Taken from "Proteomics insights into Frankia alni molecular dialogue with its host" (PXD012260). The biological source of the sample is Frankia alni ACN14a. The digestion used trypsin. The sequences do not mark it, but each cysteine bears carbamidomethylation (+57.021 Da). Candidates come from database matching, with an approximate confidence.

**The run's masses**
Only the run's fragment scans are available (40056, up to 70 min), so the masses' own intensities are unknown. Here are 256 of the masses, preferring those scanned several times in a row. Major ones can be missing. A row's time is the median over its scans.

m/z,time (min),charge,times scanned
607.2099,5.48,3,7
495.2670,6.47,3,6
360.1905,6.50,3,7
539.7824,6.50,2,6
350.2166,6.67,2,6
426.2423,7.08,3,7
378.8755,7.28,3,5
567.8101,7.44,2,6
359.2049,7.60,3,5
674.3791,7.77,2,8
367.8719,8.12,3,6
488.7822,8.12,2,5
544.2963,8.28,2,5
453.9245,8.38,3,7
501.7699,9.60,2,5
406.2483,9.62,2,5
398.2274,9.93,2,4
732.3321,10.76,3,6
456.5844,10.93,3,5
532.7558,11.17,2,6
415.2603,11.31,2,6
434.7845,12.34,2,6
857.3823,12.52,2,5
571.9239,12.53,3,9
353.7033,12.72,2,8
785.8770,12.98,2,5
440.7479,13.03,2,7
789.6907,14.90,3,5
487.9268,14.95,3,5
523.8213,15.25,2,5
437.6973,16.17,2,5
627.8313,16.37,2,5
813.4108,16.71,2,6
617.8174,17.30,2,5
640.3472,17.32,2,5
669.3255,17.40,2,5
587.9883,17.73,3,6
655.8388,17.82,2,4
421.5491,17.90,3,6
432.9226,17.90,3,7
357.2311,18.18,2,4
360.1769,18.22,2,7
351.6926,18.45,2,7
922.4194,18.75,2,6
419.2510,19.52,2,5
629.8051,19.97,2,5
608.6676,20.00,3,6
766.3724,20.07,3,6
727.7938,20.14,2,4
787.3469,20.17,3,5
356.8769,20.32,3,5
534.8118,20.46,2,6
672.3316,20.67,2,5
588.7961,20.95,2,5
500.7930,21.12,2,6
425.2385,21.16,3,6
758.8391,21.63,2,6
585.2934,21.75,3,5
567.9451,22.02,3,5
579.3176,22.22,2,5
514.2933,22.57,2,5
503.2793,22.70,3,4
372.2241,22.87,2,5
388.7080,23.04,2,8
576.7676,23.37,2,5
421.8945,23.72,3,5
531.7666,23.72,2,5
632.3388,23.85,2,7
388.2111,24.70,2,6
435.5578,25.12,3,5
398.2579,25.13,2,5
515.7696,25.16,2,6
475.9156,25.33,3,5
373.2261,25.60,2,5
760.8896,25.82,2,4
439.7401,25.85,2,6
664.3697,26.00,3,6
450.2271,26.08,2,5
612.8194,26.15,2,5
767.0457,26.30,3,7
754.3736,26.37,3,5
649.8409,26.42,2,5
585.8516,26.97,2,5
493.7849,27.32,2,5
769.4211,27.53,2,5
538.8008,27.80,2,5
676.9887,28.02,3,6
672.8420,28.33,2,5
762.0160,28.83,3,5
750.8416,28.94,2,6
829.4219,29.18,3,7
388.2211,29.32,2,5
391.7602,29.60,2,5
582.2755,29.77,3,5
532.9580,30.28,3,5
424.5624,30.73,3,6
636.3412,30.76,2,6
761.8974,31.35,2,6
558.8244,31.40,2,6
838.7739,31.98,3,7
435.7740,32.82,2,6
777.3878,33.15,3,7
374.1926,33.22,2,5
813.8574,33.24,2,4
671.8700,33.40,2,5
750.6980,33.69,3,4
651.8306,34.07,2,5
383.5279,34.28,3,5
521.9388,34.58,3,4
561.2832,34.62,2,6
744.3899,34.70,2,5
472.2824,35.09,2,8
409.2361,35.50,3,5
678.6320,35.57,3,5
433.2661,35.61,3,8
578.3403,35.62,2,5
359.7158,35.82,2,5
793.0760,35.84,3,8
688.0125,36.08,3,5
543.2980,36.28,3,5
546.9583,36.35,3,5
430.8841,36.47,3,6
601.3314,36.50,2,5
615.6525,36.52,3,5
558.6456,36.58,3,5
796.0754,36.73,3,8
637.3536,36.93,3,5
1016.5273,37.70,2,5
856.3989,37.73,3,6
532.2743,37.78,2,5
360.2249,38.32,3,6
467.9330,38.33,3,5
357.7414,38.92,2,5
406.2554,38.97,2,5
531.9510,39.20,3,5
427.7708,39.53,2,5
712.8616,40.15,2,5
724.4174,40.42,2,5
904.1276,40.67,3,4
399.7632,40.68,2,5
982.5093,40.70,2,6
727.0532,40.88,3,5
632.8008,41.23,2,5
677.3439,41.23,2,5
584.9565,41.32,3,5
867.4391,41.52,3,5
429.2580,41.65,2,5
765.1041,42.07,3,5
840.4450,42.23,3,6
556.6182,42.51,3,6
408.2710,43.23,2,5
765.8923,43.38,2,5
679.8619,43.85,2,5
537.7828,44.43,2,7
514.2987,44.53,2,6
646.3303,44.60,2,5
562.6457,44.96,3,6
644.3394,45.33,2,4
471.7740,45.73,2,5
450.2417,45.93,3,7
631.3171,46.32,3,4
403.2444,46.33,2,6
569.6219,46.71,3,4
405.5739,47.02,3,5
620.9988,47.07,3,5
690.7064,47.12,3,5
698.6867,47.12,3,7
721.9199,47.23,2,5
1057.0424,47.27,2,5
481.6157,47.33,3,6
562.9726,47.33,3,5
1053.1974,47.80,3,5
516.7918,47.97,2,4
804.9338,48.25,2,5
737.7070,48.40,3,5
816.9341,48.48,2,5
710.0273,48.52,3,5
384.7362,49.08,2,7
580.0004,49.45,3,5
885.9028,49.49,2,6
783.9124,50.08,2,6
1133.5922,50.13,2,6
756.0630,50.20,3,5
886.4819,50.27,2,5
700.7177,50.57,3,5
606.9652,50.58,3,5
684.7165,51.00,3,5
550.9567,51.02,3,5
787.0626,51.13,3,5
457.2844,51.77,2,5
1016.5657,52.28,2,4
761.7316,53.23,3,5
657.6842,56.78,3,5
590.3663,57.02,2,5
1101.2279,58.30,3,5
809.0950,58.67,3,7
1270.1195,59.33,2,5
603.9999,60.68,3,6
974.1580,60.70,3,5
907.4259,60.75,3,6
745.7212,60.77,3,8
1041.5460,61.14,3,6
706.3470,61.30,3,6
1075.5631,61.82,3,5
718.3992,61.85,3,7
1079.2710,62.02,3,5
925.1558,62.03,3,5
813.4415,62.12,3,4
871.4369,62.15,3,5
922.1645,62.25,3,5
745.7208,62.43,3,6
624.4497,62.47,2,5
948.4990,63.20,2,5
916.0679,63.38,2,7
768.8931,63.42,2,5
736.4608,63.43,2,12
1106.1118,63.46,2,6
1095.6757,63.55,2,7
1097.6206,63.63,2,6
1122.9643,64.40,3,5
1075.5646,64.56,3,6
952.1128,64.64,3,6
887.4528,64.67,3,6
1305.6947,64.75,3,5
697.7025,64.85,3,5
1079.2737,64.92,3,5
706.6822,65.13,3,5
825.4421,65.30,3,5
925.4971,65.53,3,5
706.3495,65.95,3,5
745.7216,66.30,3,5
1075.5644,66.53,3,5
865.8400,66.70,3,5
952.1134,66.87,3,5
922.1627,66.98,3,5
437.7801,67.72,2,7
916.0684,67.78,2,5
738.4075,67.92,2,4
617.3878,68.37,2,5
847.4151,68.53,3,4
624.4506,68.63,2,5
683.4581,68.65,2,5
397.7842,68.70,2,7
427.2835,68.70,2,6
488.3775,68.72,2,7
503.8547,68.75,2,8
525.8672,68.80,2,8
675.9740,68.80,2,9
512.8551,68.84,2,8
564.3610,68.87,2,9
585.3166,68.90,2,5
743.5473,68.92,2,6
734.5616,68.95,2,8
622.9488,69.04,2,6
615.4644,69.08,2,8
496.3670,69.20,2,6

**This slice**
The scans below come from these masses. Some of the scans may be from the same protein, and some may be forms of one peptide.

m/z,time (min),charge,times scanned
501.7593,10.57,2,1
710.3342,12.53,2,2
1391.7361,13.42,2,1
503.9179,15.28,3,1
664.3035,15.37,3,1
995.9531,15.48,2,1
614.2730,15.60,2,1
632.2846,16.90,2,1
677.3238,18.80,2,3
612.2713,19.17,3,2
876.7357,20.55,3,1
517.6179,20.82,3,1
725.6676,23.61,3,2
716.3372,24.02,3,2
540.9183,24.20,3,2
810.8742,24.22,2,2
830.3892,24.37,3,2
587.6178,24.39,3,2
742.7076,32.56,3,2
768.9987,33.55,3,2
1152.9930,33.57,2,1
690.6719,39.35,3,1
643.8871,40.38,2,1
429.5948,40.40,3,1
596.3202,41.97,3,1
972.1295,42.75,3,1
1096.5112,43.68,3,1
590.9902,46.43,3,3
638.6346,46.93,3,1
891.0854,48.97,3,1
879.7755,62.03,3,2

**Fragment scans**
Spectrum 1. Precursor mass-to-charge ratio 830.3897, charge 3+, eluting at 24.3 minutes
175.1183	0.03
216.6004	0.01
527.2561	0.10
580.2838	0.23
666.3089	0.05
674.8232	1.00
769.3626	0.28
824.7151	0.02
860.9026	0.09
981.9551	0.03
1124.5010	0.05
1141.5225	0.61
Fragment ions:
y1 +R: 175.1183
y7: 769.3626
y13(2+): 674.8232
y19(2+): 981.9551
b5: 527.2561
b11: 1141.5225
b17(2+): 860.9026
y13-NH3(2+): 666.3089
b11-NH3: 1124.5010
p-NH3(3+): 824.7151
internal-PPRGGD: 580.2838
Peptide: RSPADQSNVADPPRGGDPYGGYGR, about even
Protein: FHA domain-containing protein (FRAAL6520, Q0RBP1), if the peptide is right

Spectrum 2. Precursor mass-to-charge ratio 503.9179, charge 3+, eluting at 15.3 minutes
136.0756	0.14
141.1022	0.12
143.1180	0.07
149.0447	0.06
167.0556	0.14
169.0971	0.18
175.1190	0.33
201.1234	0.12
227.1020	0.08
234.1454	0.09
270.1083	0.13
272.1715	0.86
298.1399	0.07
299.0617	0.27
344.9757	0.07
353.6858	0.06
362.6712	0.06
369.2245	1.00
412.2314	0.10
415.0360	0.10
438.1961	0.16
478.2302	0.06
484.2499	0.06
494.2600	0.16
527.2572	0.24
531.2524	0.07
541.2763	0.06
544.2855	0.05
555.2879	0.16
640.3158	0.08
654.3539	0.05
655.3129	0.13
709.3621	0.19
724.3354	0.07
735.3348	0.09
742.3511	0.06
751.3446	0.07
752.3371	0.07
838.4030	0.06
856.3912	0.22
Fragment ions:
y1 +R: 175.1190
y2 +P: 272.1715
y3 +P: 369.2245
y4 +D: 484.2499
y5 +A: 555.2879
y6 +V: 654.3539
b4: 412.2314
b5 +D: 527.2572
b6 +Q: 655.3129
b7 +S: 742.3511
b8 +N: 856.3912
b9(2+) +V: 478.2302
y8-NH3: 838.4030
b7-H2O: 724.3354
b7-H2O(2+): 362.6712
internal-PA-CO: 141.1022
internal-PA: 169.0971
Peptide: RSPADQSNVADPPR, almost certain
Protein: FHA domain-containing protein (FRAAL6520, Q0RBP1)

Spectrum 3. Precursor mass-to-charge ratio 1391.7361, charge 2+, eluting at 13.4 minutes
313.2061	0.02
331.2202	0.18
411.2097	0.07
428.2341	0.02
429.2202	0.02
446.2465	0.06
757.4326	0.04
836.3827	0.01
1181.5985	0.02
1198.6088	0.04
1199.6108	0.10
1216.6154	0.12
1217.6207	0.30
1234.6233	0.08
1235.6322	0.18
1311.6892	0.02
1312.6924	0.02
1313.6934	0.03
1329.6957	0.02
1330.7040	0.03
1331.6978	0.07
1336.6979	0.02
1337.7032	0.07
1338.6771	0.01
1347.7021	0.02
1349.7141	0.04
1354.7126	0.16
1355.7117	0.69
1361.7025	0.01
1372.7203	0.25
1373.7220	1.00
Fragment ions: no ion series assigned
Peptide: no confident match

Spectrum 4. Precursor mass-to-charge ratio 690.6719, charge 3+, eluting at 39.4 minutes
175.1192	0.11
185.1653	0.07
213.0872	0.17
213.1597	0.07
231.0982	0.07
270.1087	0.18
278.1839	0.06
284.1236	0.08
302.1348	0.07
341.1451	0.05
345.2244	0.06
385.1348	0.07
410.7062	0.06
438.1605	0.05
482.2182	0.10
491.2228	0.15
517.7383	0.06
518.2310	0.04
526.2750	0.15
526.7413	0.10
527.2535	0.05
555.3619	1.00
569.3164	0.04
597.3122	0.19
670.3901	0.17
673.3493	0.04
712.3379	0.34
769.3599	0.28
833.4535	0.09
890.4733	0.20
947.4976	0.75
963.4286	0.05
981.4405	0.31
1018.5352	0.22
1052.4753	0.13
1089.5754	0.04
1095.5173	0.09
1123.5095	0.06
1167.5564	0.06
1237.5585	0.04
Fragment ions:
y1 +R: 175.1192
y3 +GI: 345.2244
y5 +PL: 555.3619
y5(2+): 278.1839
y6 +D: 670.3901
y7 +Y: 833.4535
y8 +G: 890.4733
y9 +G: 947.4976
y10 +A: 1018.5352
y11 +A: 1089.5754
b5: 526.2750
b6 +A: 597.3122
b7 +D: 712.3379
b8 +G: 769.3599
b10 +PD: 981.4405
b10(2+): 491.2228
b11 +A: 1052.4753
b11(2+): 526.7413
b12 +A: 1123.5095
b14 +GG: 1237.5585
b10-H2O: 963.4286
b10-H2O(2+): 482.2182
b11-H2O(2+): 517.7383
b11-NH3(2+): 518.2310
a6: 569.3164
a12: 1095.5173
internal-PD: 213.0872
internal-DGP: 270.1087
internal-PDA: 284.1236
internal-ADGP: 341.1451
internal-DGPD: 385.1348
Peptide: RGPSQADGPDAAGGYDPLGIR, almost certain
Protein: FHA domain-containing protein (FRAAL6520, Q0RBP1)

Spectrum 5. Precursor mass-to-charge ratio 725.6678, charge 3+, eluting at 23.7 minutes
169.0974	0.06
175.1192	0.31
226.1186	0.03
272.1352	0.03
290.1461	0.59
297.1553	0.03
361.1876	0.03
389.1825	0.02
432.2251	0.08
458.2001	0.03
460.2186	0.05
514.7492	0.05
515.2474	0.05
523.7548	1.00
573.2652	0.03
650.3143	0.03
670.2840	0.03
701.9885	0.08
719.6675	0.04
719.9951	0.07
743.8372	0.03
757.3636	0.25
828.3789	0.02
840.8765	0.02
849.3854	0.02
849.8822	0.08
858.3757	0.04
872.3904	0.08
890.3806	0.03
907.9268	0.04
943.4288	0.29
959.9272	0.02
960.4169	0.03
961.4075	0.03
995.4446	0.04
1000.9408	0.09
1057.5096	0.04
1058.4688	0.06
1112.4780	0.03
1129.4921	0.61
Fragment ions:
y1 +R: 175.1192
y2 +D: 290.1461
y5 +APD: 573.2652
y9(2+): 523.7548
y19(3+): 701.9885
b2 +AP: 169.0974
b4 +AG: 297.1553
b5 +Y: 460.2186
b11: 1129.4921
b18(2+): 943.4288
b19(2+) +D: 1000.9408
y2-H2O: 272.1352
y9-H2O(2+): 514.7492
y11-H2O(2+): 650.3143
y13-NH3(2+): 743.8372
y15-H2O(2+): 849.3854
y15-NH3(2+): 849.8822
y17-NH3(2+): 959.9272
y18-NH3(2+): 995.4446
b16-H2O(2+): 828.3789
a5: 432.2251
p-H2O(3+): 719.6675
p-NH3(3+): 719.9951
internal-PAG: 226.1186
internal-PAGY: 389.1825
internal-DADR: 458.2001
internal-PDADRD: 670.2840
y9-H2O(2+)+i: 515.2474
Peptide: APAGYPDADRDPYGRAPDDR, highly likely
Protein: FHA domain-containing protein (FRAAL6520, Q0RBP1)

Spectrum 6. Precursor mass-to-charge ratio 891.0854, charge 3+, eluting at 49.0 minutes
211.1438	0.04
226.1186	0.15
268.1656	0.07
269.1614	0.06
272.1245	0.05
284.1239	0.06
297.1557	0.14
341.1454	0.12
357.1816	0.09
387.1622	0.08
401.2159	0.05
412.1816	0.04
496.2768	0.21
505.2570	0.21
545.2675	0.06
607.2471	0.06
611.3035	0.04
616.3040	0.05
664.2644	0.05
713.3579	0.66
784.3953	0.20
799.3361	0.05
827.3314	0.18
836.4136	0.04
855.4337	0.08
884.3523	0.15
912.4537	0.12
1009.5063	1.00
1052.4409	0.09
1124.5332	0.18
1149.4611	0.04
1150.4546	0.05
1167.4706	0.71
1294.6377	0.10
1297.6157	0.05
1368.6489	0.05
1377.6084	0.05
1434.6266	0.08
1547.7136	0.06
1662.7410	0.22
Fragment ions:
y3 +PER: 401.2159
y5 +GS: 545.2675
y6 +A: 616.3040
y7 +P: 713.3579
y7(2+): 357.1816
y8 +A: 784.3953
y9 +A: 855.4337
y10 +G: 912.4537
y11 +P: 1009.5063
y11(2+): 505.2570
y12 +D: 1124.5332
y14 +GL: 1294.6377
b3 +RDD: 387.1622
b5 +GY: 607.2471
b6 +G: 664.2644
b7 +Y: 827.3314
b8 +G: 884.3523
b10 +PA: 1052.4409
b11 +D: 1167.4706
b13 +PL: 1377.6084
b14 +G: 1434.6266
b15 +L: 1547.7136
b16 +D: 1662.7410
b11-H2O: 1149.4611
a7: 799.3361
internal-PL: 211.1438
internal-GPA: 226.1186
internal-PLG: 268.1656
internal-PAD: 284.1239
internal-PGAA: 297.1557
internal-GPAD: 341.1454
internal-PLGLD: 496.2768
b11-H2O+i: 1150.4546
Peptide: RDDGYGYGPADPLGLDPGAAPAGSPER, almost certain
Protein: FHA domain-containing protein (FRAAL6520, Q0RBP1)

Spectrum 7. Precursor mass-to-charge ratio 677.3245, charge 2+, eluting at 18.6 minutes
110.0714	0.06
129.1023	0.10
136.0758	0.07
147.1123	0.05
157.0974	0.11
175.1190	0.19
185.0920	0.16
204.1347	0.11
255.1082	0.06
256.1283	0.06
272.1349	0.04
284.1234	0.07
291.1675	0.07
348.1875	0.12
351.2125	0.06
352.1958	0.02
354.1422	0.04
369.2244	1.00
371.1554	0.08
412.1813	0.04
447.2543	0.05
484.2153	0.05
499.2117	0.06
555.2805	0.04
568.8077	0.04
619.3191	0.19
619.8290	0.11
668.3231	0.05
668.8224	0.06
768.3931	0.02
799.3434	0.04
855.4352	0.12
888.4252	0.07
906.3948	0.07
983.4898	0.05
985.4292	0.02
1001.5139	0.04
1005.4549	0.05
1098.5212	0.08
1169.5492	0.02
Relative to scan 2, the neutral mass is about 156.10 Da lighter. The peaks in common include that scan's y1, y3 and y5. Shifted by that mass: scan 2's b4 to 256.1283 (b3 here), b5 to 371.1554 (b4 here), b6 to 499.2117 (b5 here).
Fragment ions:
y1 +R: 175.1190
y3 +PP: 369.2244
y5 +AD: 555.2805
y7 +NV: 768.3931
y8 +S: 855.4352
y9 +Q: 983.4898
y10 +D: 1098.5212
y11 +A: 1169.5492
b2 +SP: 185.0920
b3 +A: 256.1283
b4 +D: 371.1554
b5 +Q: 499.2117
b8 +SNV: 799.3434
b10 +AD: 985.4292
y3-H2O: 351.2125
y3-NH3: 352.1958
a2: 157.0974
p-H2O(2+): 668.3231
p-NH3(2+): 668.8224
internal-PAD: 284.1234
internal-PADQ: 412.1813
Peptide: SPADQSNVADPPR, almost certain
Protein: FHA domain-containing protein (FRAAL6520, Q0RBP1)

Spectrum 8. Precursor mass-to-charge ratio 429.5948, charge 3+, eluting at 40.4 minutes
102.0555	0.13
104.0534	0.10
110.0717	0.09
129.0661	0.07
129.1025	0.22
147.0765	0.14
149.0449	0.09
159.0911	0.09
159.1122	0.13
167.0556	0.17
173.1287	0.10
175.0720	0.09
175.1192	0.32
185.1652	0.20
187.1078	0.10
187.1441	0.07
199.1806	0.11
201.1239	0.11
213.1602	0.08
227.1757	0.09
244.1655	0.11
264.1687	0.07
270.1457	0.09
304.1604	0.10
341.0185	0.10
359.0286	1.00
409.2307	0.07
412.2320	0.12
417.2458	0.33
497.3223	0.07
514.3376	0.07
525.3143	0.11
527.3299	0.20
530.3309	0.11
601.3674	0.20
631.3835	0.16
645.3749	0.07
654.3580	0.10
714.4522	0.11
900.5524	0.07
Fragment ions:
y2 +PK: 244.1655
y5 +AAK: 514.3376
y6 +S: 601.3674
y7 +L: 714.4522
y9 +SV: 900.5524
b2 +SS: 175.0720
y1-H2O: 129.1025
b3-H2O: 270.1457
a2: 147.0765
Peptide: SSLVSVLSAAKPK, almost certain
Protein: GTPase Obg (obg, Q0RPF6)
Probable second peptide in the scan: GRPTLETILER (3+), giving y1 175.1192, y2 304.1604, b4 412.2320, y3 417.2458, b5 525.3143, y4 530.3309, b6 654.3580

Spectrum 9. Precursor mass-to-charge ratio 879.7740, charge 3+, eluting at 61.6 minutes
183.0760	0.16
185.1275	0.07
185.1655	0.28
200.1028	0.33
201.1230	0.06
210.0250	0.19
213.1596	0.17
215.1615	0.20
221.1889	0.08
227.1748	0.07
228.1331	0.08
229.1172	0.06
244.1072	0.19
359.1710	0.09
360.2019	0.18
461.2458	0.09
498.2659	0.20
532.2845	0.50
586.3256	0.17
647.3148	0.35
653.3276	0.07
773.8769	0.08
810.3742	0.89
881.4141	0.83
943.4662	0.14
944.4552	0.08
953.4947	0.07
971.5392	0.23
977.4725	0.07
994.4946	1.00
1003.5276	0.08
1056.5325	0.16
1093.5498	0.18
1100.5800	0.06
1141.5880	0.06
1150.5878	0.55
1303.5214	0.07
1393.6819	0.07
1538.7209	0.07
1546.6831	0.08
Fragment ions: no ion series assigned
Peptide: no confident match
A peptide near this m/z would explain some peaks: AQLNAATTTVQGSGWGVLAYDATGQR (3+), giving b2 200.1028, y3 360.2019, y4 461.2458, b5 498.2659, y5 532.2845, y6 647.3148, y7 810.3742, y8 881.4141, y9 994.4946, y11 1150.5878, y13 1393.6819

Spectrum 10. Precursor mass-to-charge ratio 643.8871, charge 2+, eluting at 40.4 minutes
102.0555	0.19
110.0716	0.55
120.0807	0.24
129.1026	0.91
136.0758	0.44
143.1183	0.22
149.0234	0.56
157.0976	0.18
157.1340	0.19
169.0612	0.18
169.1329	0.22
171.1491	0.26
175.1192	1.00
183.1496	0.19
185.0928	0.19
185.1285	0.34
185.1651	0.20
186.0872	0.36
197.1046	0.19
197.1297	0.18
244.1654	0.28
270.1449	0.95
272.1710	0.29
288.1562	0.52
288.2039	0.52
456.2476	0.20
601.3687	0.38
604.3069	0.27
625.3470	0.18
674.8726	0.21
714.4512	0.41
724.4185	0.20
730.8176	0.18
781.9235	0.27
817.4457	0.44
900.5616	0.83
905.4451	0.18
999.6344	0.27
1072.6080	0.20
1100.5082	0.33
The same neutral mass as scan 8, in a different charge state and at about the same time. Recurring here: that scan's y2, y6, y7 and y9.
Fragment ions:
y2 +PK: 244.1654
y6: 601.3687
y7 +L: 714.4512
y9 +SV: 900.5616
y10 +V: 999.6344
b3 +SSL: 288.1562
y1-H2O: 129.1026
b3-H2O: 270.1449
b5-H2O: 456.2476
Peptide: SSLVSVLSAAKPK, highly likely
Protein: GTPase Obg (obg, Q0RPF6)

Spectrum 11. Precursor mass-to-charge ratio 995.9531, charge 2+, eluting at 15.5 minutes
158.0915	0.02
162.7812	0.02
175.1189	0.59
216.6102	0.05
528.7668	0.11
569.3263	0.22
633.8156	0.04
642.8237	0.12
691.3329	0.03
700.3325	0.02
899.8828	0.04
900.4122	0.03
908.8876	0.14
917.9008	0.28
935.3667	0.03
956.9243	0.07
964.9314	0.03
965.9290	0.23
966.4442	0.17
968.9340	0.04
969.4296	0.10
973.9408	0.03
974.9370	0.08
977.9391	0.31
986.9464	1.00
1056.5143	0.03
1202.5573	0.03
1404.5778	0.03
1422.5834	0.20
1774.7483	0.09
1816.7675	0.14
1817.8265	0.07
Fragment ions:
y1 +R: 175.1189
y4 +THR: 569.3263
y7 +ESD: 900.4122
y8 +R: 1056.5143
y10(2+) +LD: 642.8237
y11(2+) +D: 700.3325
b10: 935.3667
b14: 1422.5834
b17 +THR: 1816.7675
b17(2+): 908.8876
y10-H2O(2+): 633.8156
y11-H2O(2+): 691.3329
b14-H2O: 1404.5778
b17-H2O(2+): 899.8828
a3: 158.0915
p-H2O(2+): 986.9464
Peptide: GAGGYGEDLDRESDTHRR, highly likely
Protein: FHA domain-containing protein (FRAAL6520, Q0RBP1)

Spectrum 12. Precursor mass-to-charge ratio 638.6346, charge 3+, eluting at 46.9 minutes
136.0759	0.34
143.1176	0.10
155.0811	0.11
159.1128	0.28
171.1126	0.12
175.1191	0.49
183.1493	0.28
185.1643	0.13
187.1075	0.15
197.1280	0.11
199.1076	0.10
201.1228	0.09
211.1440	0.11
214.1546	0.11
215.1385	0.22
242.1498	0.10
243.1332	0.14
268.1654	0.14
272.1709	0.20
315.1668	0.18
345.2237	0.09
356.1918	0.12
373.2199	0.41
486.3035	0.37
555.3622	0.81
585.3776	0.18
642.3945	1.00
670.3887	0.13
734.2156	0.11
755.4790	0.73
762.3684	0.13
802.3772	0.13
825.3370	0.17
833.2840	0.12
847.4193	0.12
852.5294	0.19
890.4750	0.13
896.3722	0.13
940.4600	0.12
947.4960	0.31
Relative to scan 4, the neutral mass is about 156.11 Da lighter. Shared peaks include that scan's y1, y3, y5, y6, y8 and y9. Shifted by that mass: that scan's b10 to 825.3370 (b9 here), b11 to 896.3722 (b10 here).
Fragment ions:
y1 +R: 175.1191
y3 +GI: 345.2237
y5 +PL: 555.3622
y6 +D: 670.3887
y8 +GY: 890.4750
y9 +G: 947.4960
b2 +GP: 155.0811
b9: 825.3370
b10 +A: 896.3722
internal-PLG: 268.1654
immonium Y: 136.0759
Peptide: GPSQADGPDAAGGYDPLGIR, highly likely
Protein: FHA domain-containing protein (FRAAL6520, Q0RBP1)

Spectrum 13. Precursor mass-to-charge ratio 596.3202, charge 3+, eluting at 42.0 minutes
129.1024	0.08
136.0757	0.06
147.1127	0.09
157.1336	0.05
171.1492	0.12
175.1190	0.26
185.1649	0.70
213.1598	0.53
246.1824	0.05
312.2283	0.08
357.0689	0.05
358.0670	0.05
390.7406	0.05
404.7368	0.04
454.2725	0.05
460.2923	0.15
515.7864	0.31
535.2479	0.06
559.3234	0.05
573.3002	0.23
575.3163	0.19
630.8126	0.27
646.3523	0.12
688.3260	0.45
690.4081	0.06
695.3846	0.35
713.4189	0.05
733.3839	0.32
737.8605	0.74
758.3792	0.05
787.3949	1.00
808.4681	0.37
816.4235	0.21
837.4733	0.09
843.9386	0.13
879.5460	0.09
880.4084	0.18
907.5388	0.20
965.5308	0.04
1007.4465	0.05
Fragment ions:
y1 +R: 175.1190
y4 +ALT: 460.2923
y5 +D: 575.3163
y6 +A: 646.3523
y7 +S: 733.3839
b2 +VL: 213.1598
b7: 695.3846
b8 +L: 808.4681
b8(2+): 404.7368
b9 +V: 907.5388
b9(2+): 454.2725
y8-CH4SO: 816.4235
a2: 185.1649
a9: 879.5460
Peptide: VLRPGGDLVM[Oxidation]SADALTR, almost certain
Protein: Methyltransferase type 11 domain-containing protein (FRAAL1250, Q0RRA9)

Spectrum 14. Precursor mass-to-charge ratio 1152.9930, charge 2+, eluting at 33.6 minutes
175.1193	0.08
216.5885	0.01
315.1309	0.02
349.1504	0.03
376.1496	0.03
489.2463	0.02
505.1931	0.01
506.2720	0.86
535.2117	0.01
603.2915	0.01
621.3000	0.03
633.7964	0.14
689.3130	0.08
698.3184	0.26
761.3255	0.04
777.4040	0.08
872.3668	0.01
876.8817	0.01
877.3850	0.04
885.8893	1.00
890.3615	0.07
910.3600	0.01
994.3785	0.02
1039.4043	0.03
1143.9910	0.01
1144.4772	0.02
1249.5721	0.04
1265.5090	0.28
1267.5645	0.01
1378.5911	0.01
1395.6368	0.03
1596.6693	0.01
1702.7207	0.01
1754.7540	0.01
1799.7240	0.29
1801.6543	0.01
Fragment ions:
y1 +R: 175.1193
y4 +PYA: 506.2720
y5 +D: 621.3000
y6 +R: 777.4040
y11(2+): 633.7964
y12 +E: 1395.6368
y12(2+): 698.3184
y15(2+) +PYD: 885.8893
b3 +GYQ: 349.1504
b5 +AD: 535.2117
b8 +PYD: 910.3600
b9 +E: 1039.4043
b16: 1799.7240
y4-NH3: 489.2463
y5-H2O: 603.2915
y11-NH3: 1249.5721
y12-NH3: 1378.5911
y12-H2O(2+): 689.3130
y15-H2O(2+): 876.8817
y15-NH3(2+): 877.3850
p-H2O(2+): 1143.9910
p-NH3(2+): 1144.4772
internal-QAD: 315.1309
internal-DPY: 376.1496
internal-PYDE: 505.1931
Peptide: GYQADPYDEPGGYDRDPYAR, highly likely
Protein: FHA domain-containing protein (FRAAL6520, Q0RBP1)

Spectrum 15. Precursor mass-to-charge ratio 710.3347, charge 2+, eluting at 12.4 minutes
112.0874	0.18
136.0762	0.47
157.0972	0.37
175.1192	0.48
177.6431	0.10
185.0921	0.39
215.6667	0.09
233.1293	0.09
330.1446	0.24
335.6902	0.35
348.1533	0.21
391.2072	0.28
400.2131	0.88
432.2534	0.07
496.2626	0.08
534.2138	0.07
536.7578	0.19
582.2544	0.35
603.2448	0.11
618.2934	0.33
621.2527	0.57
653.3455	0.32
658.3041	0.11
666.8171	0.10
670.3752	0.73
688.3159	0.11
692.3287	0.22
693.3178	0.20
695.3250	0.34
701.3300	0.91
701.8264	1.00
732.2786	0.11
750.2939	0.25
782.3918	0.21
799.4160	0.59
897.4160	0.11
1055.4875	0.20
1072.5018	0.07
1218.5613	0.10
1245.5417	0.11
Fragment ions:
y1 +R: 175.1192
y6: 670.3752
y6(2+): 335.6902
y7 +E: 799.4160
y7(2+): 400.2131
y10 +GTD: 1072.5018
y10(2+): 536.7578
y11(2+) +Y: 618.2934
y12(2+) +P: 666.8171
b2 +SP: 185.0921
b3 +Y: 348.1533
b6 +GTD: 621.2527
b7 +E: 750.2939
b12: 1245.5417
y6-NH3: 653.3455
y7-NH3: 782.3918
y7-H2O(2+): 391.2072
y8-NH3: 897.4160
y10-NH3: 1055.4875
y11-NH3: 1218.5613
y12-NH3(2+): 658.3041
b3-H2O: 330.1446
b6-H2O: 603.2448
b7-H2O: 732.2786
a2: 157.0972
p-H2O(2+): 701.3300
p-NH3(2+): 701.8264
internal-PGGQR: 496.2626
immonium R-NH3: 112.0874
immonium Y: 136.0762
Peptide: SPYGTDEPGGQRR, almost certain
Protein: FHA domain-containing protein (FRAAL6520, Q0RBP1)

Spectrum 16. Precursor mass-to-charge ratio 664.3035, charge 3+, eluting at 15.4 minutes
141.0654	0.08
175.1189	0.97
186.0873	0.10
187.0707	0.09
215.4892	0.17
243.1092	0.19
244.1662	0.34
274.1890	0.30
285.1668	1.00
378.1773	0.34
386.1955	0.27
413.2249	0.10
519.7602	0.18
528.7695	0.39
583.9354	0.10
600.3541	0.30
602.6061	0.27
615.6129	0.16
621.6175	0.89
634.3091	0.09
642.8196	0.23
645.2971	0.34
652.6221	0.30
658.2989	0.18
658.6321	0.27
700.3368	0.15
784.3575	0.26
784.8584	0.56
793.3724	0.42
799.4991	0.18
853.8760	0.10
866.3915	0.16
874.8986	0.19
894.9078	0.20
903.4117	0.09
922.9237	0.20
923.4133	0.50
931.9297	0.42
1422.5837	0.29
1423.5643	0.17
Same neutral mass as scan 11, in a different charge state and at about the same time. Shared peaks include scan 11's b14, y1, y10(2+) and y11(2+).
Fragment ions:
y1 +R: 175.1189
y4(2+) +THR: 285.1668
y6(2+) +SD: 386.1955
y8(2+) +RE: 528.7695
y10(2+) +LD: 642.8196
y11(2+) +D: 700.3368
y13(2+) +GE: 793.3724
y14(2+) +Y: 874.8986
y15(2+) +G: 903.4117
y15(3+): 602.6061
y16(2+) +G: 931.9297
y16(3+): 621.6175
y17(3+) +A: 645.2971
b3 +GAG: 186.0873
b4 +G: 243.1092
b14: 1422.5837
y8-H2O(2+): 519.7602
y10-NH3(2+): 634.3091
y13-H2O(2+): 784.3575
y13-NH3(2+): 784.8584
y14-NH3(2+): 866.3915
y15-NH3(2+): 894.9078
y16-H2O(2+): 922.9237
y16-NH3(2+): 923.4133
p-H2O(3+): 658.2989
p-NH3(3+): 658.6321
internal-GE: 187.0707
Peptide: GAGGYGEDLDRESDTHRR, almost certain
Protein: FHA domain-containing protein (FRAAL6520, Q0RBP1)

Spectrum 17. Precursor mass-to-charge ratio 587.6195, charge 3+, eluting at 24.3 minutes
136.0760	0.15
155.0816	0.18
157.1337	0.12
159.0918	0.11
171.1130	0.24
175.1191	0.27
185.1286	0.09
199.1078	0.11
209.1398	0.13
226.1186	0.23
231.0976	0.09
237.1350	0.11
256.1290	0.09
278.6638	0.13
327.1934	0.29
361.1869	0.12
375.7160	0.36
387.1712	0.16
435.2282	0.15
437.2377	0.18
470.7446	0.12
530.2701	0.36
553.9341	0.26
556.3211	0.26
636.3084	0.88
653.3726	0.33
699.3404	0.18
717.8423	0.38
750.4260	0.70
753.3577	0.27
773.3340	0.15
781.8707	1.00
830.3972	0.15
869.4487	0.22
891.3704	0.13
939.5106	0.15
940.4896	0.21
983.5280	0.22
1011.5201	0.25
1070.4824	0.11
Fragment ions:
y1 +R: 175.1191
y8(2+): 437.2377
y10(2+) +AD: 530.2701
y12(2+) +PD: 636.3084
y13(2+) +Y: 717.8423
y14(2+) +A: 753.3577
y15(2+) +G: 781.8707
y16(2+) +P: 830.3972
y16(3+): 553.9341
b2 +TP: 199.1078
b3 +G: 256.1290
a2: 171.1130
internal-PG: 155.0816
internal-PGA: 226.1186
immonium Y: 136.0760
Peptide: TPGAYPDADRGGYPPAR, almost certain
Protein: FHA domain-containing protein (FRAAL6520, Q0RBP1)
Probable second peptide in the scan: TTRPAGDLGAAPPPAAAAR (3+), giving y6 556.3211, y7 653.3726, b7 699.3404, y8 750.4260, b9 869.4487, b10 940.4896, b11 1011.5201

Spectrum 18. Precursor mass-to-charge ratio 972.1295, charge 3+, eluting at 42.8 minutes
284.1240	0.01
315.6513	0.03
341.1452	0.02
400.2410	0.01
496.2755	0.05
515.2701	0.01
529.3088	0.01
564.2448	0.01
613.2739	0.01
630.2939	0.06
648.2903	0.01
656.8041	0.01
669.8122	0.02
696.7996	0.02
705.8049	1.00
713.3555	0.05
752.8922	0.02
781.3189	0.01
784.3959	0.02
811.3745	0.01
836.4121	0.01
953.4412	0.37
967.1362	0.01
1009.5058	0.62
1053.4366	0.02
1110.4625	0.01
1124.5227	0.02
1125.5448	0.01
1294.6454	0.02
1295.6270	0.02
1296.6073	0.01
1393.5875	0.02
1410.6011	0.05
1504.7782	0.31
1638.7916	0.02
Relative to scan 6, the neutral mass is about 243.13 Da heavier. Shared peaks include scan 6's y7, y8, y11, y12 and y14. Shifted by that mass: scan 6's b3 to 630.2939 (b5 here), b11 to 1410.6011 (b13 here).
Fragment ions:
y7: 713.3555
y8 +A: 784.3959
y11 +PGA: 1009.5058
y12 +D: 1124.5227
y14 +GL: 1294.6454
y16 +PL: 1504.7782
y16(2+): 752.8922
b3 +SRR: 400.2410
b4 +D: 515.2701
b5 +D: 630.2939
b5(2+): 315.6513
b10(2+): 564.2448
b12(2+) +PA: 648.2903
b13 +D: 1410.6011
b13(2+): 705.8049
b18(2+): 953.4412
b5-NH3: 613.2739
b9-NH3: 1053.4366
b10-NH3: 1110.4625
b13-NH3: 1393.5875
b13-H2O(2+): 696.7996
internal-PAD: 284.1240
internal-GPAD: 341.1452
internal-PLGLD: 496.2755
Peptide: SRRDDGYGYGPADPLGLDPGAAPAGSPER, highly likely
Protein: FHA domain-containing protein (FRAAL6520, Q0RBP1)

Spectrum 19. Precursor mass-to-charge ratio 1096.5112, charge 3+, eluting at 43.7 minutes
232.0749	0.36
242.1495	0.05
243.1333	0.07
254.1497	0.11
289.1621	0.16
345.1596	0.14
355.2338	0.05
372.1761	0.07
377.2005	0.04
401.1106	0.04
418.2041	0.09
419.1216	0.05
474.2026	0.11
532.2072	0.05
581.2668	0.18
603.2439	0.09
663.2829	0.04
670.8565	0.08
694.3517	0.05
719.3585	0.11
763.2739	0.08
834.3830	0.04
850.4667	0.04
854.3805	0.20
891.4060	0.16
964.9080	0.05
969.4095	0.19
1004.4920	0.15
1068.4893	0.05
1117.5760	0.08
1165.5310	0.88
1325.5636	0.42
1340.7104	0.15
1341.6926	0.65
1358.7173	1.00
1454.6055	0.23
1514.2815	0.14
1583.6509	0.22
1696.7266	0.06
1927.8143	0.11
Fragment ions: no ion series assigned
Peptide: none found

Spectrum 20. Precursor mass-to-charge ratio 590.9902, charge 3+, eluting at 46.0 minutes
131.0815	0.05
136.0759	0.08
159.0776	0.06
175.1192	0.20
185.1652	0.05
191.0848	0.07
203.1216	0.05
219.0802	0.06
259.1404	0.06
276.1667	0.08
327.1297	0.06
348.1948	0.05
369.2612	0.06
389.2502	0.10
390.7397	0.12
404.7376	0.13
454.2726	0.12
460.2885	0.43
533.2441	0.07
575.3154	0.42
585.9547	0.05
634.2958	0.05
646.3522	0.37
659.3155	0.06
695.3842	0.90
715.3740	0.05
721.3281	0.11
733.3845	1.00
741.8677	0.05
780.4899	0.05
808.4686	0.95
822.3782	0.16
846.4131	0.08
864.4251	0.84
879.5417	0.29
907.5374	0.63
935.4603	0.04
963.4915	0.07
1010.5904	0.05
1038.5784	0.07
Compared with scan 13, this peptide measures about 15.99 Da lighter. Recurring here: scan 13's b8(2+), b9, b9(2+), y1, y4, y5, y6 and y7.
Fragment ions:
y1 +R: 175.1192
y2 +T: 276.1667
y3 +L: 389.2502
y4 +A: 460.2885
y5 +D: 575.3154
y6 +A: 646.3522
y7 +S: 733.3845
y8 +M: 864.4251
y9 +V: 963.4915
b3 +VLR: 369.2612
b7: 695.3842
b7(2+): 348.1948
b8 +L: 808.4686
b8(2+): 404.7376
b9 +V: 907.5374
b9(2+): 454.2726
b10 +M: 1038.5784
y2-NH3: 259.1404
y7-H2O: 715.3740
y8-H2O: 846.4131
a2: 185.1652
a9: 879.5417
internal-SA-CO: 131.0815
internal-SA: 159.0776
internal-MS-CO: 191.0848
internal-MS: 219.0802
internal-PGGD: 327.1297
Peptide: VLRPGGDLVMSADALTR, almost certain
Protein: Methyltransferase type 11 domain-containing protein (FRAAL1250, Q0RRA9)
Probable second peptide in the scan: QYIRDYLTSTGWDR (3+), giving y4 533.2441, y5 634.2958, y6 721.3281, y7 822.3782, y8 935.4603

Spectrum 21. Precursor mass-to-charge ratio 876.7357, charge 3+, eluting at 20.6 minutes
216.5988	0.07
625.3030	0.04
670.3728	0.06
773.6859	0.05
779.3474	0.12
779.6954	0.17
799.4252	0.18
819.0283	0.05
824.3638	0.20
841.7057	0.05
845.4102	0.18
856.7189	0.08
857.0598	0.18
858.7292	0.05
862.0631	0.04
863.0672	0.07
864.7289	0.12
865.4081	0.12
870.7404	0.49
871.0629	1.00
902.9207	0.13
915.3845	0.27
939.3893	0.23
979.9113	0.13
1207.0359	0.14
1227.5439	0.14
Fragment ions:
y6: 670.3728
y7 +E: 799.4252
y16(2+): 845.4102
y17(2+) +D: 902.9207
b6: 824.3638
b7 +D: 939.3893
b16(2+): 915.3845
b17(2+) +E: 979.9113
b22(2+): 1227.5439
p-H2O(3+): 870.7404
p-NH3(3+): 871.0629
Peptide: YEYRPDDGGRSPYGTDEPGGQRR, about even
Protein: FHA domain-containing protein (FRAAL6520, Q0RBP1), if the peptide is right

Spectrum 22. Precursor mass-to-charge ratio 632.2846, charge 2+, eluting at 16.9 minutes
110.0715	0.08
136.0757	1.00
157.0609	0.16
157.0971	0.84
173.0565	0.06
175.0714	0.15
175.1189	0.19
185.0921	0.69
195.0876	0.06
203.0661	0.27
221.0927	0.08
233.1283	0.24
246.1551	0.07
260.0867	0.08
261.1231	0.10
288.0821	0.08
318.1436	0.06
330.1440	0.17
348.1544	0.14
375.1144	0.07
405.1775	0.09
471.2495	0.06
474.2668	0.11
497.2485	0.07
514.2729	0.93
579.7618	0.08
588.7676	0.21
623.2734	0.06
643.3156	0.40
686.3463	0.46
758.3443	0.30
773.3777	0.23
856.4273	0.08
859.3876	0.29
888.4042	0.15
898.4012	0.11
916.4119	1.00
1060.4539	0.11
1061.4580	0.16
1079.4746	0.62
Against scan 15, this peptide measures about 156.10 Da lighter. Recurring here: scan 15's b2, b3 and y1. Moved by the same mass, divided by the ion's charge: that scan's y6 to 514.2729 (y5 here), y7 to 643.3156 (y6 here), y10 to 916.4119 (y9 here), y12(2+) to 588.7676 (y11(2+) here).
Fragment ions:
y1 +R: 175.1189
y5: 514.2729
y6 +E: 643.3156
y7 +D: 758.3443
y8 +T: 859.3876
y9 +G: 916.4119
y10 +Y: 1079.4746
y11(2+) +P: 588.7676
b2 +SP: 185.0921
b3 +Y: 348.1544
b4 +G: 405.1775
y5-NH3: 497.2485
y9-H2O: 898.4012
y10-H2O: 1061.4580
y11-H2O(2+): 579.7618
b3-H2O: 330.1440
a2: 157.0971
p-H2O(2+): 623.2734
internal-YG: 221.0927
internal-PY-CO: 233.1283
internal-PY: 261.1231
internal-PYG: 318.1436
immonium Y: 136.0757
Peptide: SPYGTDEPGGQR, almost certain
Protein: FHA domain-containing protein (FRAAL6520, Q0RBP1)

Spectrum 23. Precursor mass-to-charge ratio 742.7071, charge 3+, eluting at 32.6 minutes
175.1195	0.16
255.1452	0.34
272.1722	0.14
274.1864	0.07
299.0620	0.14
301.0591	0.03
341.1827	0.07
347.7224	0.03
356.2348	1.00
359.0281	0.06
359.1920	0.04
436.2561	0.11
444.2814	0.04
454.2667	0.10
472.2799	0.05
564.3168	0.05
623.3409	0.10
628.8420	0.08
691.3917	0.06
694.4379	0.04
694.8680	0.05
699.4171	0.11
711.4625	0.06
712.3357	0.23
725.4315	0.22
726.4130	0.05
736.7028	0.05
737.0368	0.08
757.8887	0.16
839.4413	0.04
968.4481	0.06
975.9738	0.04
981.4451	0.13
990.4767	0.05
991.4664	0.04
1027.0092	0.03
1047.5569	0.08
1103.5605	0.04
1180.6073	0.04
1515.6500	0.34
Against scan 4, this peptide measures about 156.11 Da heavier. The peaks in common include scan 4's b7, b10 and y1. Moved by the same mass, divided by the ion's charge: scan 4's y5 to 711.4625 (y6 here), y5(2+) to 356.2348 (y6(2+) here).
Fragment ions:
y1 +R: 175.1195
y6: 711.4625
y6(2+): 356.2348
y12(2+): 623.3409
y15(2+) +GPD: 757.8887
b7: 712.3357
b10 +GPD: 981.4451
b16: 1515.6500
y6-NH3: 694.4379
y6-NH3(2+): 347.7224
p-H2O(3+): 736.7028
p-NH3(3+): 737.0368
Peptide: RGPSQADGPDAAGGYDPLGIRR, about even
Protein: FHA domain-containing protein (FRAAL6520, Q0RBP1), if the peptide is right

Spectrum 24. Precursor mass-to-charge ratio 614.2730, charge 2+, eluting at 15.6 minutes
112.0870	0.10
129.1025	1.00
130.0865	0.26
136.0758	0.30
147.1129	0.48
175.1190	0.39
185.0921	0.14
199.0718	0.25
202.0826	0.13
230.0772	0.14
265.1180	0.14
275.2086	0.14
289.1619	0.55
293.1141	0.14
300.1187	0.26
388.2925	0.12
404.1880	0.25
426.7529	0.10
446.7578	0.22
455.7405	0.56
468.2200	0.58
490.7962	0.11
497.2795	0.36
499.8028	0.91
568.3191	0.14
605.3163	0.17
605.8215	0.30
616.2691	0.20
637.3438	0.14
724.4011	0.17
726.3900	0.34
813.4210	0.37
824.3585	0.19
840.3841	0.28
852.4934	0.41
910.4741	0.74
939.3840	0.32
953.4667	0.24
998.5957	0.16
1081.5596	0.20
Fragment ions:
y1 +R: 175.1190
y3 +GG: 289.1619
y4 +D: 404.1880
y6 +PD: 616.2691
y8(2+) +YR: 468.2200
b2 +YE: 293.1141
b6: 824.3585
b7 +D: 939.3840
a2: 265.1180
immonium R-NH3: 112.0870
immonium Y: 136.0758
Peptide: YEYRPDDGGR, almost certain
Protein: FHA domain-containing protein (FRAAL6520, Q0RBP1)
Probable second peptide in the scan: NDPDRLELKK (2+), giving y1 147.1129, b2 230.0772, y2 275.2086, y3 388.2925, b7 840.3841, b8 953.4667, y8 998.5957, b9 1081.5596

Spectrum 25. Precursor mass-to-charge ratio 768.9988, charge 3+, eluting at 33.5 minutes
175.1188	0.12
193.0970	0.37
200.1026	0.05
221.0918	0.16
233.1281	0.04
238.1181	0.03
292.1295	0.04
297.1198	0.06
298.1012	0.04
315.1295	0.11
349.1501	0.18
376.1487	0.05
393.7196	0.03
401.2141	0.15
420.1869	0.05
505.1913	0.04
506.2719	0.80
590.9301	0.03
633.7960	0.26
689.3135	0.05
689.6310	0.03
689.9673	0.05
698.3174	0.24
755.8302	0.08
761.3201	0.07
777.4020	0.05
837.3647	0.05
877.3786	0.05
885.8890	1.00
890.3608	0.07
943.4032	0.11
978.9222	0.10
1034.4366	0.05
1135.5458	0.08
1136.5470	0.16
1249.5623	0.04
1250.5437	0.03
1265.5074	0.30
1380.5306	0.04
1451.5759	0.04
The same neutral mass as scan 14, at another charge and at about the same time. The peaks in common include that scan's b3, y1, y4, y6, y11(2+), y12(2+) and y15(2+).
Fragment ions:
y1 +R: 175.1188
y4 +PYA: 506.2719
y6 +RD: 777.4020
y11(2+): 633.7960
y12(2+) +E: 698.3174
y13(2+) +D: 755.8302
y14(2+) +Y: 837.3647
y15(2+) +P: 885.8890
y16(2+) +D: 943.4032
y17(2+) +A: 978.9222
b2 +GY: 221.0918
b3 +Q: 349.1501
b4 +A: 420.1869
y11-NH3: 1249.5623
y12-H2O(2+): 689.3135
y15-NH3(2+): 877.3786
y18-NH3(2+): 1034.4366
a2: 193.0970
internal-QA: 200.1026
internal-YQ: 292.1295
internal-QAD: 315.1295
internal-DPY: 376.1487
internal-PYDE: 505.1913
Peptide: GYQADPYDEPGGYDRDPYAR, almost certain
Protein: FHA domain-containing protein (FRAAL6520, Q0RBP1)

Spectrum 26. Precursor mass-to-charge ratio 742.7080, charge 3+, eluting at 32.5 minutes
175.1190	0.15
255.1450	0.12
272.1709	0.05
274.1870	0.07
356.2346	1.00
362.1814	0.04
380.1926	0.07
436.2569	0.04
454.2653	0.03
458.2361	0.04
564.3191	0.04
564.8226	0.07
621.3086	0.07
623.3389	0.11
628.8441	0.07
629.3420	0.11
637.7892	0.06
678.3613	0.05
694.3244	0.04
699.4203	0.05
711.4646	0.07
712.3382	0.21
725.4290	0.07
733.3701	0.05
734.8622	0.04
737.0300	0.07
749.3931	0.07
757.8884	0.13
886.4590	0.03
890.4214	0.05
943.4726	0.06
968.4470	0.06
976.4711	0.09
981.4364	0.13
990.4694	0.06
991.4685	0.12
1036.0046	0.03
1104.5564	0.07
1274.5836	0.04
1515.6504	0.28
Compared with scan 4, this peptide measures about 156.11 Da heavier. The peaks in common include that scan's b7, b10 and y1. Moved by the same mass, divided by the ion's charge: scan 4's y5 to 711.4646 (y6 here), y5(2+) to 356.2346 (y6(2+) here).
Fragment ions:
y1 +R: 175.1190
y6: 711.4646
y6(2+): 356.2346
y12(2+): 623.3389
y15(2+) +GPD: 757.8884
b7: 712.3382
b10 +GPD: 981.4364
b16: 1515.6504
b7-H2O: 694.3244
p-NH3(3+): 737.0300
Peptide: RGPSQADGPDAAGGYDPLGIRR, about even
Protein: FHA domain-containing protein (FRAAL6520, Q0RBP1), if the peptide is right

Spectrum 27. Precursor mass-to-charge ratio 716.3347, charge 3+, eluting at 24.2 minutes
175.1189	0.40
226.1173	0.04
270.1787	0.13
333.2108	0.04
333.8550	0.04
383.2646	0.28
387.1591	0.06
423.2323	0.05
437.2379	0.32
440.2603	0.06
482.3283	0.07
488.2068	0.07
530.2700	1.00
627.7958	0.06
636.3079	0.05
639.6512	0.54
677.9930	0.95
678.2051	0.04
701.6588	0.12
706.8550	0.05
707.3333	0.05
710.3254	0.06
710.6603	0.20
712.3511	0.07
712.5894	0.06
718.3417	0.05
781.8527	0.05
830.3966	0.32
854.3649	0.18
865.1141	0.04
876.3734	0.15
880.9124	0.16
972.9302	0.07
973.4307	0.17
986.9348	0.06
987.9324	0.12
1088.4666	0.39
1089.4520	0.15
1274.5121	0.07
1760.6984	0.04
Against scan 17, this peptide measures about 386.15 Da heavier. Shared peaks include scan 17's y1, y8(2+), y10(2+), y12(2+), y15(2+) and y16(2+).
Fragment ions:
y1 +R: 175.1189
y4 +PPA: 440.2603
y8(2+): 437.2379
y10(2+) +AD: 530.2700
y12(2+) +PD: 636.3079
y15(2+) +GAY: 781.8527
y16(2+) +P: 830.3966
y17(2+) +T: 880.9124
y19(3+) +DR: 677.9930
b3 +DDR: 387.1591
b4 +T: 488.2068
b8: 876.3734
b9 +P: 973.4307
b10 +D: 1088.4666
b12 +AD: 1274.5121
b16(2+): 854.3649
b19(2+) +PPA: 986.9348
y4-NH3: 423.2323
y12-NH3(2+): 627.7958
p-H2O(3+): 710.3254
p-NH3(3+): 710.6603
internal-PGA: 226.1173
Peptide: DDRTPGAYPDADRGGYPPAR, highly likely
Protein: FHA domain-containing protein (FRAAL6520, Q0RBP1)

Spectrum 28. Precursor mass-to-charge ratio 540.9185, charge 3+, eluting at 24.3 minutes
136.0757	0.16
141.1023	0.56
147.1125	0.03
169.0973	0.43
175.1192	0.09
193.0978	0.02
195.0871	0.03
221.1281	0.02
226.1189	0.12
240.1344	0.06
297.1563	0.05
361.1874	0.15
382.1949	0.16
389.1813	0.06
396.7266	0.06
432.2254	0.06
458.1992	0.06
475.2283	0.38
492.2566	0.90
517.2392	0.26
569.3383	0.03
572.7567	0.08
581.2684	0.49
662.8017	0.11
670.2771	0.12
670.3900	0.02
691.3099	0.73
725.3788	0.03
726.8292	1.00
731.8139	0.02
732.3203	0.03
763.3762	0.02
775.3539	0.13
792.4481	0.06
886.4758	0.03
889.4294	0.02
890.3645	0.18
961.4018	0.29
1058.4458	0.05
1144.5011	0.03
Relative to scan 5, the neutral mass is about 554.25 Da lighter. The peaks in common include that scan's b2, b4 and y1. Shifted by that mass, divided by the ion's charge: that scan's y19(3+) to 517.2392 (y14(3+) here).
Fragment ions:
y1 +R: 175.1192
y4 +PYG: 492.2566
y6(2+) +RD: 382.1949
y8(2+) +AD: 475.2283
y10(2+) +PD: 581.2684
y11(2+) +Y: 662.8017
y12(2+) +G: 691.3099
y13(2+) +A: 726.8292
y14(2+) +P: 775.3539
y14(3+): 517.2392
b2 +AP: 169.0973
b3 +A: 240.1344
b4 +G: 297.1563
y10-NH3: 1144.5011
y10-NH3(2+): 572.7567
a2: 141.1023
internal-PAG: 226.1189
internal-PAGY: 389.1813
internal-DADR: 458.1992
internal-PDADRD: 670.2771
immonium Y: 136.0757
Peptide: APAGYPDADRDPYGR, almost certain
Protein: FHA domain-containing protein (FRAAL6520, Q0RBP1)

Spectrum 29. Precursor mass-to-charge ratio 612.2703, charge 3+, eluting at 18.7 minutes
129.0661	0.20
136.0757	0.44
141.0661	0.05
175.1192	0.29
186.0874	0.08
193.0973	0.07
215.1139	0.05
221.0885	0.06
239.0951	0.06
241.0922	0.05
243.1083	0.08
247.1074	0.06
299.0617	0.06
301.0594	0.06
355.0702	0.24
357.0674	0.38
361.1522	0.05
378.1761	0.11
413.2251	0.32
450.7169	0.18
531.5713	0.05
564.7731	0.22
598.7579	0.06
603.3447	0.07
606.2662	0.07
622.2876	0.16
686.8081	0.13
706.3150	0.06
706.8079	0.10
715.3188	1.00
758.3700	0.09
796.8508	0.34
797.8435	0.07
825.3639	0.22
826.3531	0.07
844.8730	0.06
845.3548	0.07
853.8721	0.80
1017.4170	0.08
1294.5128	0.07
Compared with scan 16, this peptide measures about 156.10 Da lighter. The peaks in common include scan 16's b3, b4 and y1. Shifted by that mass, divided by the ion's charge: that scan's y8(2+) to 450.7169 (y7(2+) here), y10(2+) to 564.7731 (y9(2+) here), y11(2+) to 622.2876 (y10(2+) here), y13(2+) to 715.3188 (y12(2+) here), y14(2+) to 796.8508 (y13(2+) here).
Fragment ions:
y1 +R: 175.1192
y3 +TH: 413.2251
y7(2+): 450.7169
y9(2+) +LD: 564.7731
y10(2+) +D: 622.2876
y11(2+) +E: 686.8081
y12(2+) +G: 715.3188
y13(2+) +Y: 796.8508
y14(2+) +G: 825.3639
y15(2+) +G: 853.8721
b2 +GA: 129.0661
b3 +G: 186.0874
b4 +G: 243.1083
y12-H2O(2+): 706.3150
y12-NH3(2+): 706.8079
y15-H2O(2+): 844.8730
y15-NH3(2+): 845.3548
a4: 215.1139
p-H2O(3+): 606.2662
immonium Y: 136.0757
Peptide: GAGGYGEDLDRESDTHR, almost certain
Protein: FHA domain-containing protein (FRAAL6520, Q0RBP1)

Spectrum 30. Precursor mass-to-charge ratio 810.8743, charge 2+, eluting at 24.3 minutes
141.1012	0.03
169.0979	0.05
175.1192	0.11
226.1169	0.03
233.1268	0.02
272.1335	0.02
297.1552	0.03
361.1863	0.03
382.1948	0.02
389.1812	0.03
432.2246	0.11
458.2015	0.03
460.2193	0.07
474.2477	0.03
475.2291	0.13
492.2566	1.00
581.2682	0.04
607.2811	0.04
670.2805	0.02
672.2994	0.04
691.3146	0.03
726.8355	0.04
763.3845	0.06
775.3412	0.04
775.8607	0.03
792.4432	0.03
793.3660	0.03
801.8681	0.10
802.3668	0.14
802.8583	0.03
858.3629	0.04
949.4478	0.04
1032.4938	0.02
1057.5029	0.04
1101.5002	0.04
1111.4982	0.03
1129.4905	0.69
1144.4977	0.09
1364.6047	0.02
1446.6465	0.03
Same neutral mass as scan 28, at another charge and at about the same time. The peaks in common include scan 28's b2, b4, y1, y4, y8(2+), y10(2+), y12(2+) and y13(2+).
Fragment ions:
y1 +R: 175.1192
y4 +PYG: 492.2566
y5 +D: 607.2811
y6 +R: 763.3845
y8 +AD: 949.4478
y8(2+): 475.2291
y10(2+) +PD: 581.2682
y12(2+) +GY: 691.3146
y13(2+) +A: 726.8355
b2 +AP: 169.0979
b4 +AG: 297.1552
b5 +Y: 460.2193
b7 +PD: 672.2994
b9 +AD: 858.3629
b11 +RD: 1129.4905
y4-H2O: 474.2477
y10-NH3: 1144.4977
a2: 141.1012
a5: 432.2246
a11: 1101.5002
p-H2O(2+): 801.8681
p-NH3(2+): 802.3668
internal-PAG: 226.1169
internal-DR: 272.1335
internal-PAGY: 389.1812
internal-DADR: 458.2015
internal-PDADRD: 670.2805
Peptide: APAGYPDADRDPYGR, almost certain
Protein: FHA domain-containing protein (FRAAL6520, Q0RBP1)

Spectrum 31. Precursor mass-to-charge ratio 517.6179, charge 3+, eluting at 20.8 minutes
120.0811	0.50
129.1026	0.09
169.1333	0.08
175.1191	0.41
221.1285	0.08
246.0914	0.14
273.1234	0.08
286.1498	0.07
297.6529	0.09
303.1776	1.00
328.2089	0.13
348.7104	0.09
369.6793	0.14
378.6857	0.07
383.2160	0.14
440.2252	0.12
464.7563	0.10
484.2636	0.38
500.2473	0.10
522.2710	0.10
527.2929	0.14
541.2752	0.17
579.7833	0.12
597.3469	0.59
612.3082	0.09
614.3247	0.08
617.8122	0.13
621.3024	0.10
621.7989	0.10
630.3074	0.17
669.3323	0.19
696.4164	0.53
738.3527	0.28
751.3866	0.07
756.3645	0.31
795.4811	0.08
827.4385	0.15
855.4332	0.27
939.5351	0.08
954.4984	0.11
Fragment ions:
y1 +R: 175.1191
y3 +HA: 383.2160
y4 +T: 484.2636
y5 +L: 597.3469
y6 +V: 696.4164
y6(2+): 348.7104
y7 +V: 795.4811
y9 +GS: 939.5351
b4: 440.2252
b5 +T: 541.2752
b6 +A: 612.3082
b7 +G: 669.3323
b8 +S: 756.3645
b8(2+): 378.6857
b9 +V: 855.4332
b10 +V: 954.4984
b6-H2O(2+): 297.6529
b8-H2O: 738.3527
b8-H2O(2+): 369.6793
a9: 827.4385
Peptide: RAPDTAGSVVLTHAR, almost certain
Protein: Methyltransferase type 11 domain-containing protein (FRAAL1250, Q0RRA9)

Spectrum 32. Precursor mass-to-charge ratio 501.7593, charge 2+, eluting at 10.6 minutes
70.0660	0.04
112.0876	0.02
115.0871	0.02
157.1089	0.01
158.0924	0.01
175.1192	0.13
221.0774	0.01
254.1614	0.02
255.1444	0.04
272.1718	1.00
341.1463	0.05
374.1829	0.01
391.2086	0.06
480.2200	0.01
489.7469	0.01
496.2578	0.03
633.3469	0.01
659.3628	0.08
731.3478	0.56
Fragment ions:
y1 +R: 175.1192
y2 +P: 272.1718
b3 +YAR: 391.2086
b7: 731.3478
y1-H2O: 157.1089
y1-NH3: 158.0924
y2-H2O: 254.1614
y2-NH3: 255.1444
b3-NH3: 374.1829
internal-PGAD: 341.1463
immonium P: 70.0660
immonium R-NH3: 112.0876
Peptide: YARPGADPR, highly likely
Protein: FHA domain-containing protein (FRAAL6520, Q0RBP1)

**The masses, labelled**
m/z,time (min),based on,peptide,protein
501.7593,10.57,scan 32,YARPGADPR,FHA domain-containing protein (Q0RBP1)
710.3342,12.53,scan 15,SPYGTDEPGGQRR,FHA domain-containing protein (Q0RBP1)
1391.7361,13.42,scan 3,unlabelled,-
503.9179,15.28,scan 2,RSPADQSNVADPPR,FHA domain-containing protein (Q0RBP1)
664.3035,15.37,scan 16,GAGGYGEDLDRESDTHRR,FHA domain-containing protein (Q0RBP1)
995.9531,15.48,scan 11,GAGGYGEDLDRESDTHRR,FHA domain-containing protein (Q0RBP1)
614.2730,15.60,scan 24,YEYRPDDGGR,FHA domain-containing protein (Q0RBP1)
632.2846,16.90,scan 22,SPYGTDEPGGQR,FHA domain-containing protein (Q0RBP1)
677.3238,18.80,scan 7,SPADQSNVADPPR,FHA domain-containing protein (Q0RBP1)
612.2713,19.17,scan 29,GAGGYGEDLDRESDTHR,FHA domain-containing protein (Q0RBP1)
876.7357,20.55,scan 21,YEYRPDDGGRSPYGTDEPGGQRR (uncertain),"FHA domain-containing protein (Q0RBP1), if the peptide is right"
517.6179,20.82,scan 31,RAPDTAGSVVLTHAR,Methyltransferase type 11 domain-containing protein (Q0RRA9)
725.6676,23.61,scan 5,APAGYPDADRDPYGRAPDDR,FHA domain-containing protein (Q0RBP1)
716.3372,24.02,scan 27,DDRTPGAYPDADRGGYPPAR,FHA domain-containing protein (Q0RBP1)
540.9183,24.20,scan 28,APAGYPDADRDPYGR,FHA domain-containing protein (Q0RBP1)
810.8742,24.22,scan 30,APAGYPDADRDPYGR,FHA domain-containing protein (Q0RBP1)
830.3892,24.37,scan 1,RSPADQSNVADPPRGGDPYGGYGR (uncertain),"FHA domain-containing protein (Q0RBP1), if the peptide is right"
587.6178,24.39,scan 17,TPGAYPDADRGGYPPAR,FHA domain-containing protein (Q0RBP1)
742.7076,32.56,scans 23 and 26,RGPSQADGPDAAGGYDPLGIRR (uncertain),"FHA domain-containing protein (Q0RBP1), if the peptide is right"
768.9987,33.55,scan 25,GYQADPYDEPGGYDRDPYAR,FHA domain-containing protein (Q0RBP1)
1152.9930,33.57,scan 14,GYQADPYDEPGGYDRDPYAR,FHA domain-containing protein (Q0RBP1)
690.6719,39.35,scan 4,RGPSQADGPDAAGGYDPLGIR,FHA domain-containing protein (Q0RBP1)
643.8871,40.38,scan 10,SSLVSVLSAAKPK,obg
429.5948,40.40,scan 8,SSLVSVLSAAKPK,obg
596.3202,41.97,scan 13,VLRPGGDLVM[Oxidation]SADALTR,Methyltransferase type 11 domain-containing protein (Q0RRA9)
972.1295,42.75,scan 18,SRRDDGYGYGPADPLGLDPGAAPAGSPER,FHA domain-containing protein (Q0RBP1)
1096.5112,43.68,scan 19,unlabelled,-
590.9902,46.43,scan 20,VLRPGGDLVMSADALTR,Methyltransferase type 11 domain-containing protein (Q0RRA9)
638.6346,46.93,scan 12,GPSQADGPDAAGGYDPLGIR,FHA domain-containing protein (Q0RBP1)
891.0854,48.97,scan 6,RDDGYGYGPADPLGLDPGAAPAGSPER,FHA domain-containing protein (Q0RBP1)
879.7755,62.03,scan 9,unlabelled,-

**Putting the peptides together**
- Scans 2, 4, 5, 6, 7, 11, 12, 14, 15, 16, 17, 18, 22, 24, 25, 27, 28, 29, 30 and 32: 17 peptides of FHA domain-containing protein (FRAAL6520, Q0RBP1). These scans cover residues 27-84, 106-125, 150-169, 246-265, 269-315 and 332-340 of its 514 residues. Scans 1, 21, 23 and 26 may belong here too.
- Scans 13, 20 and 31: 2 peptides of Methyltransferase type 11 domain-containing protein (FRAAL1250, Q0RRA9). These scans cover residues 122-138 and 219-233 of its 237 residues.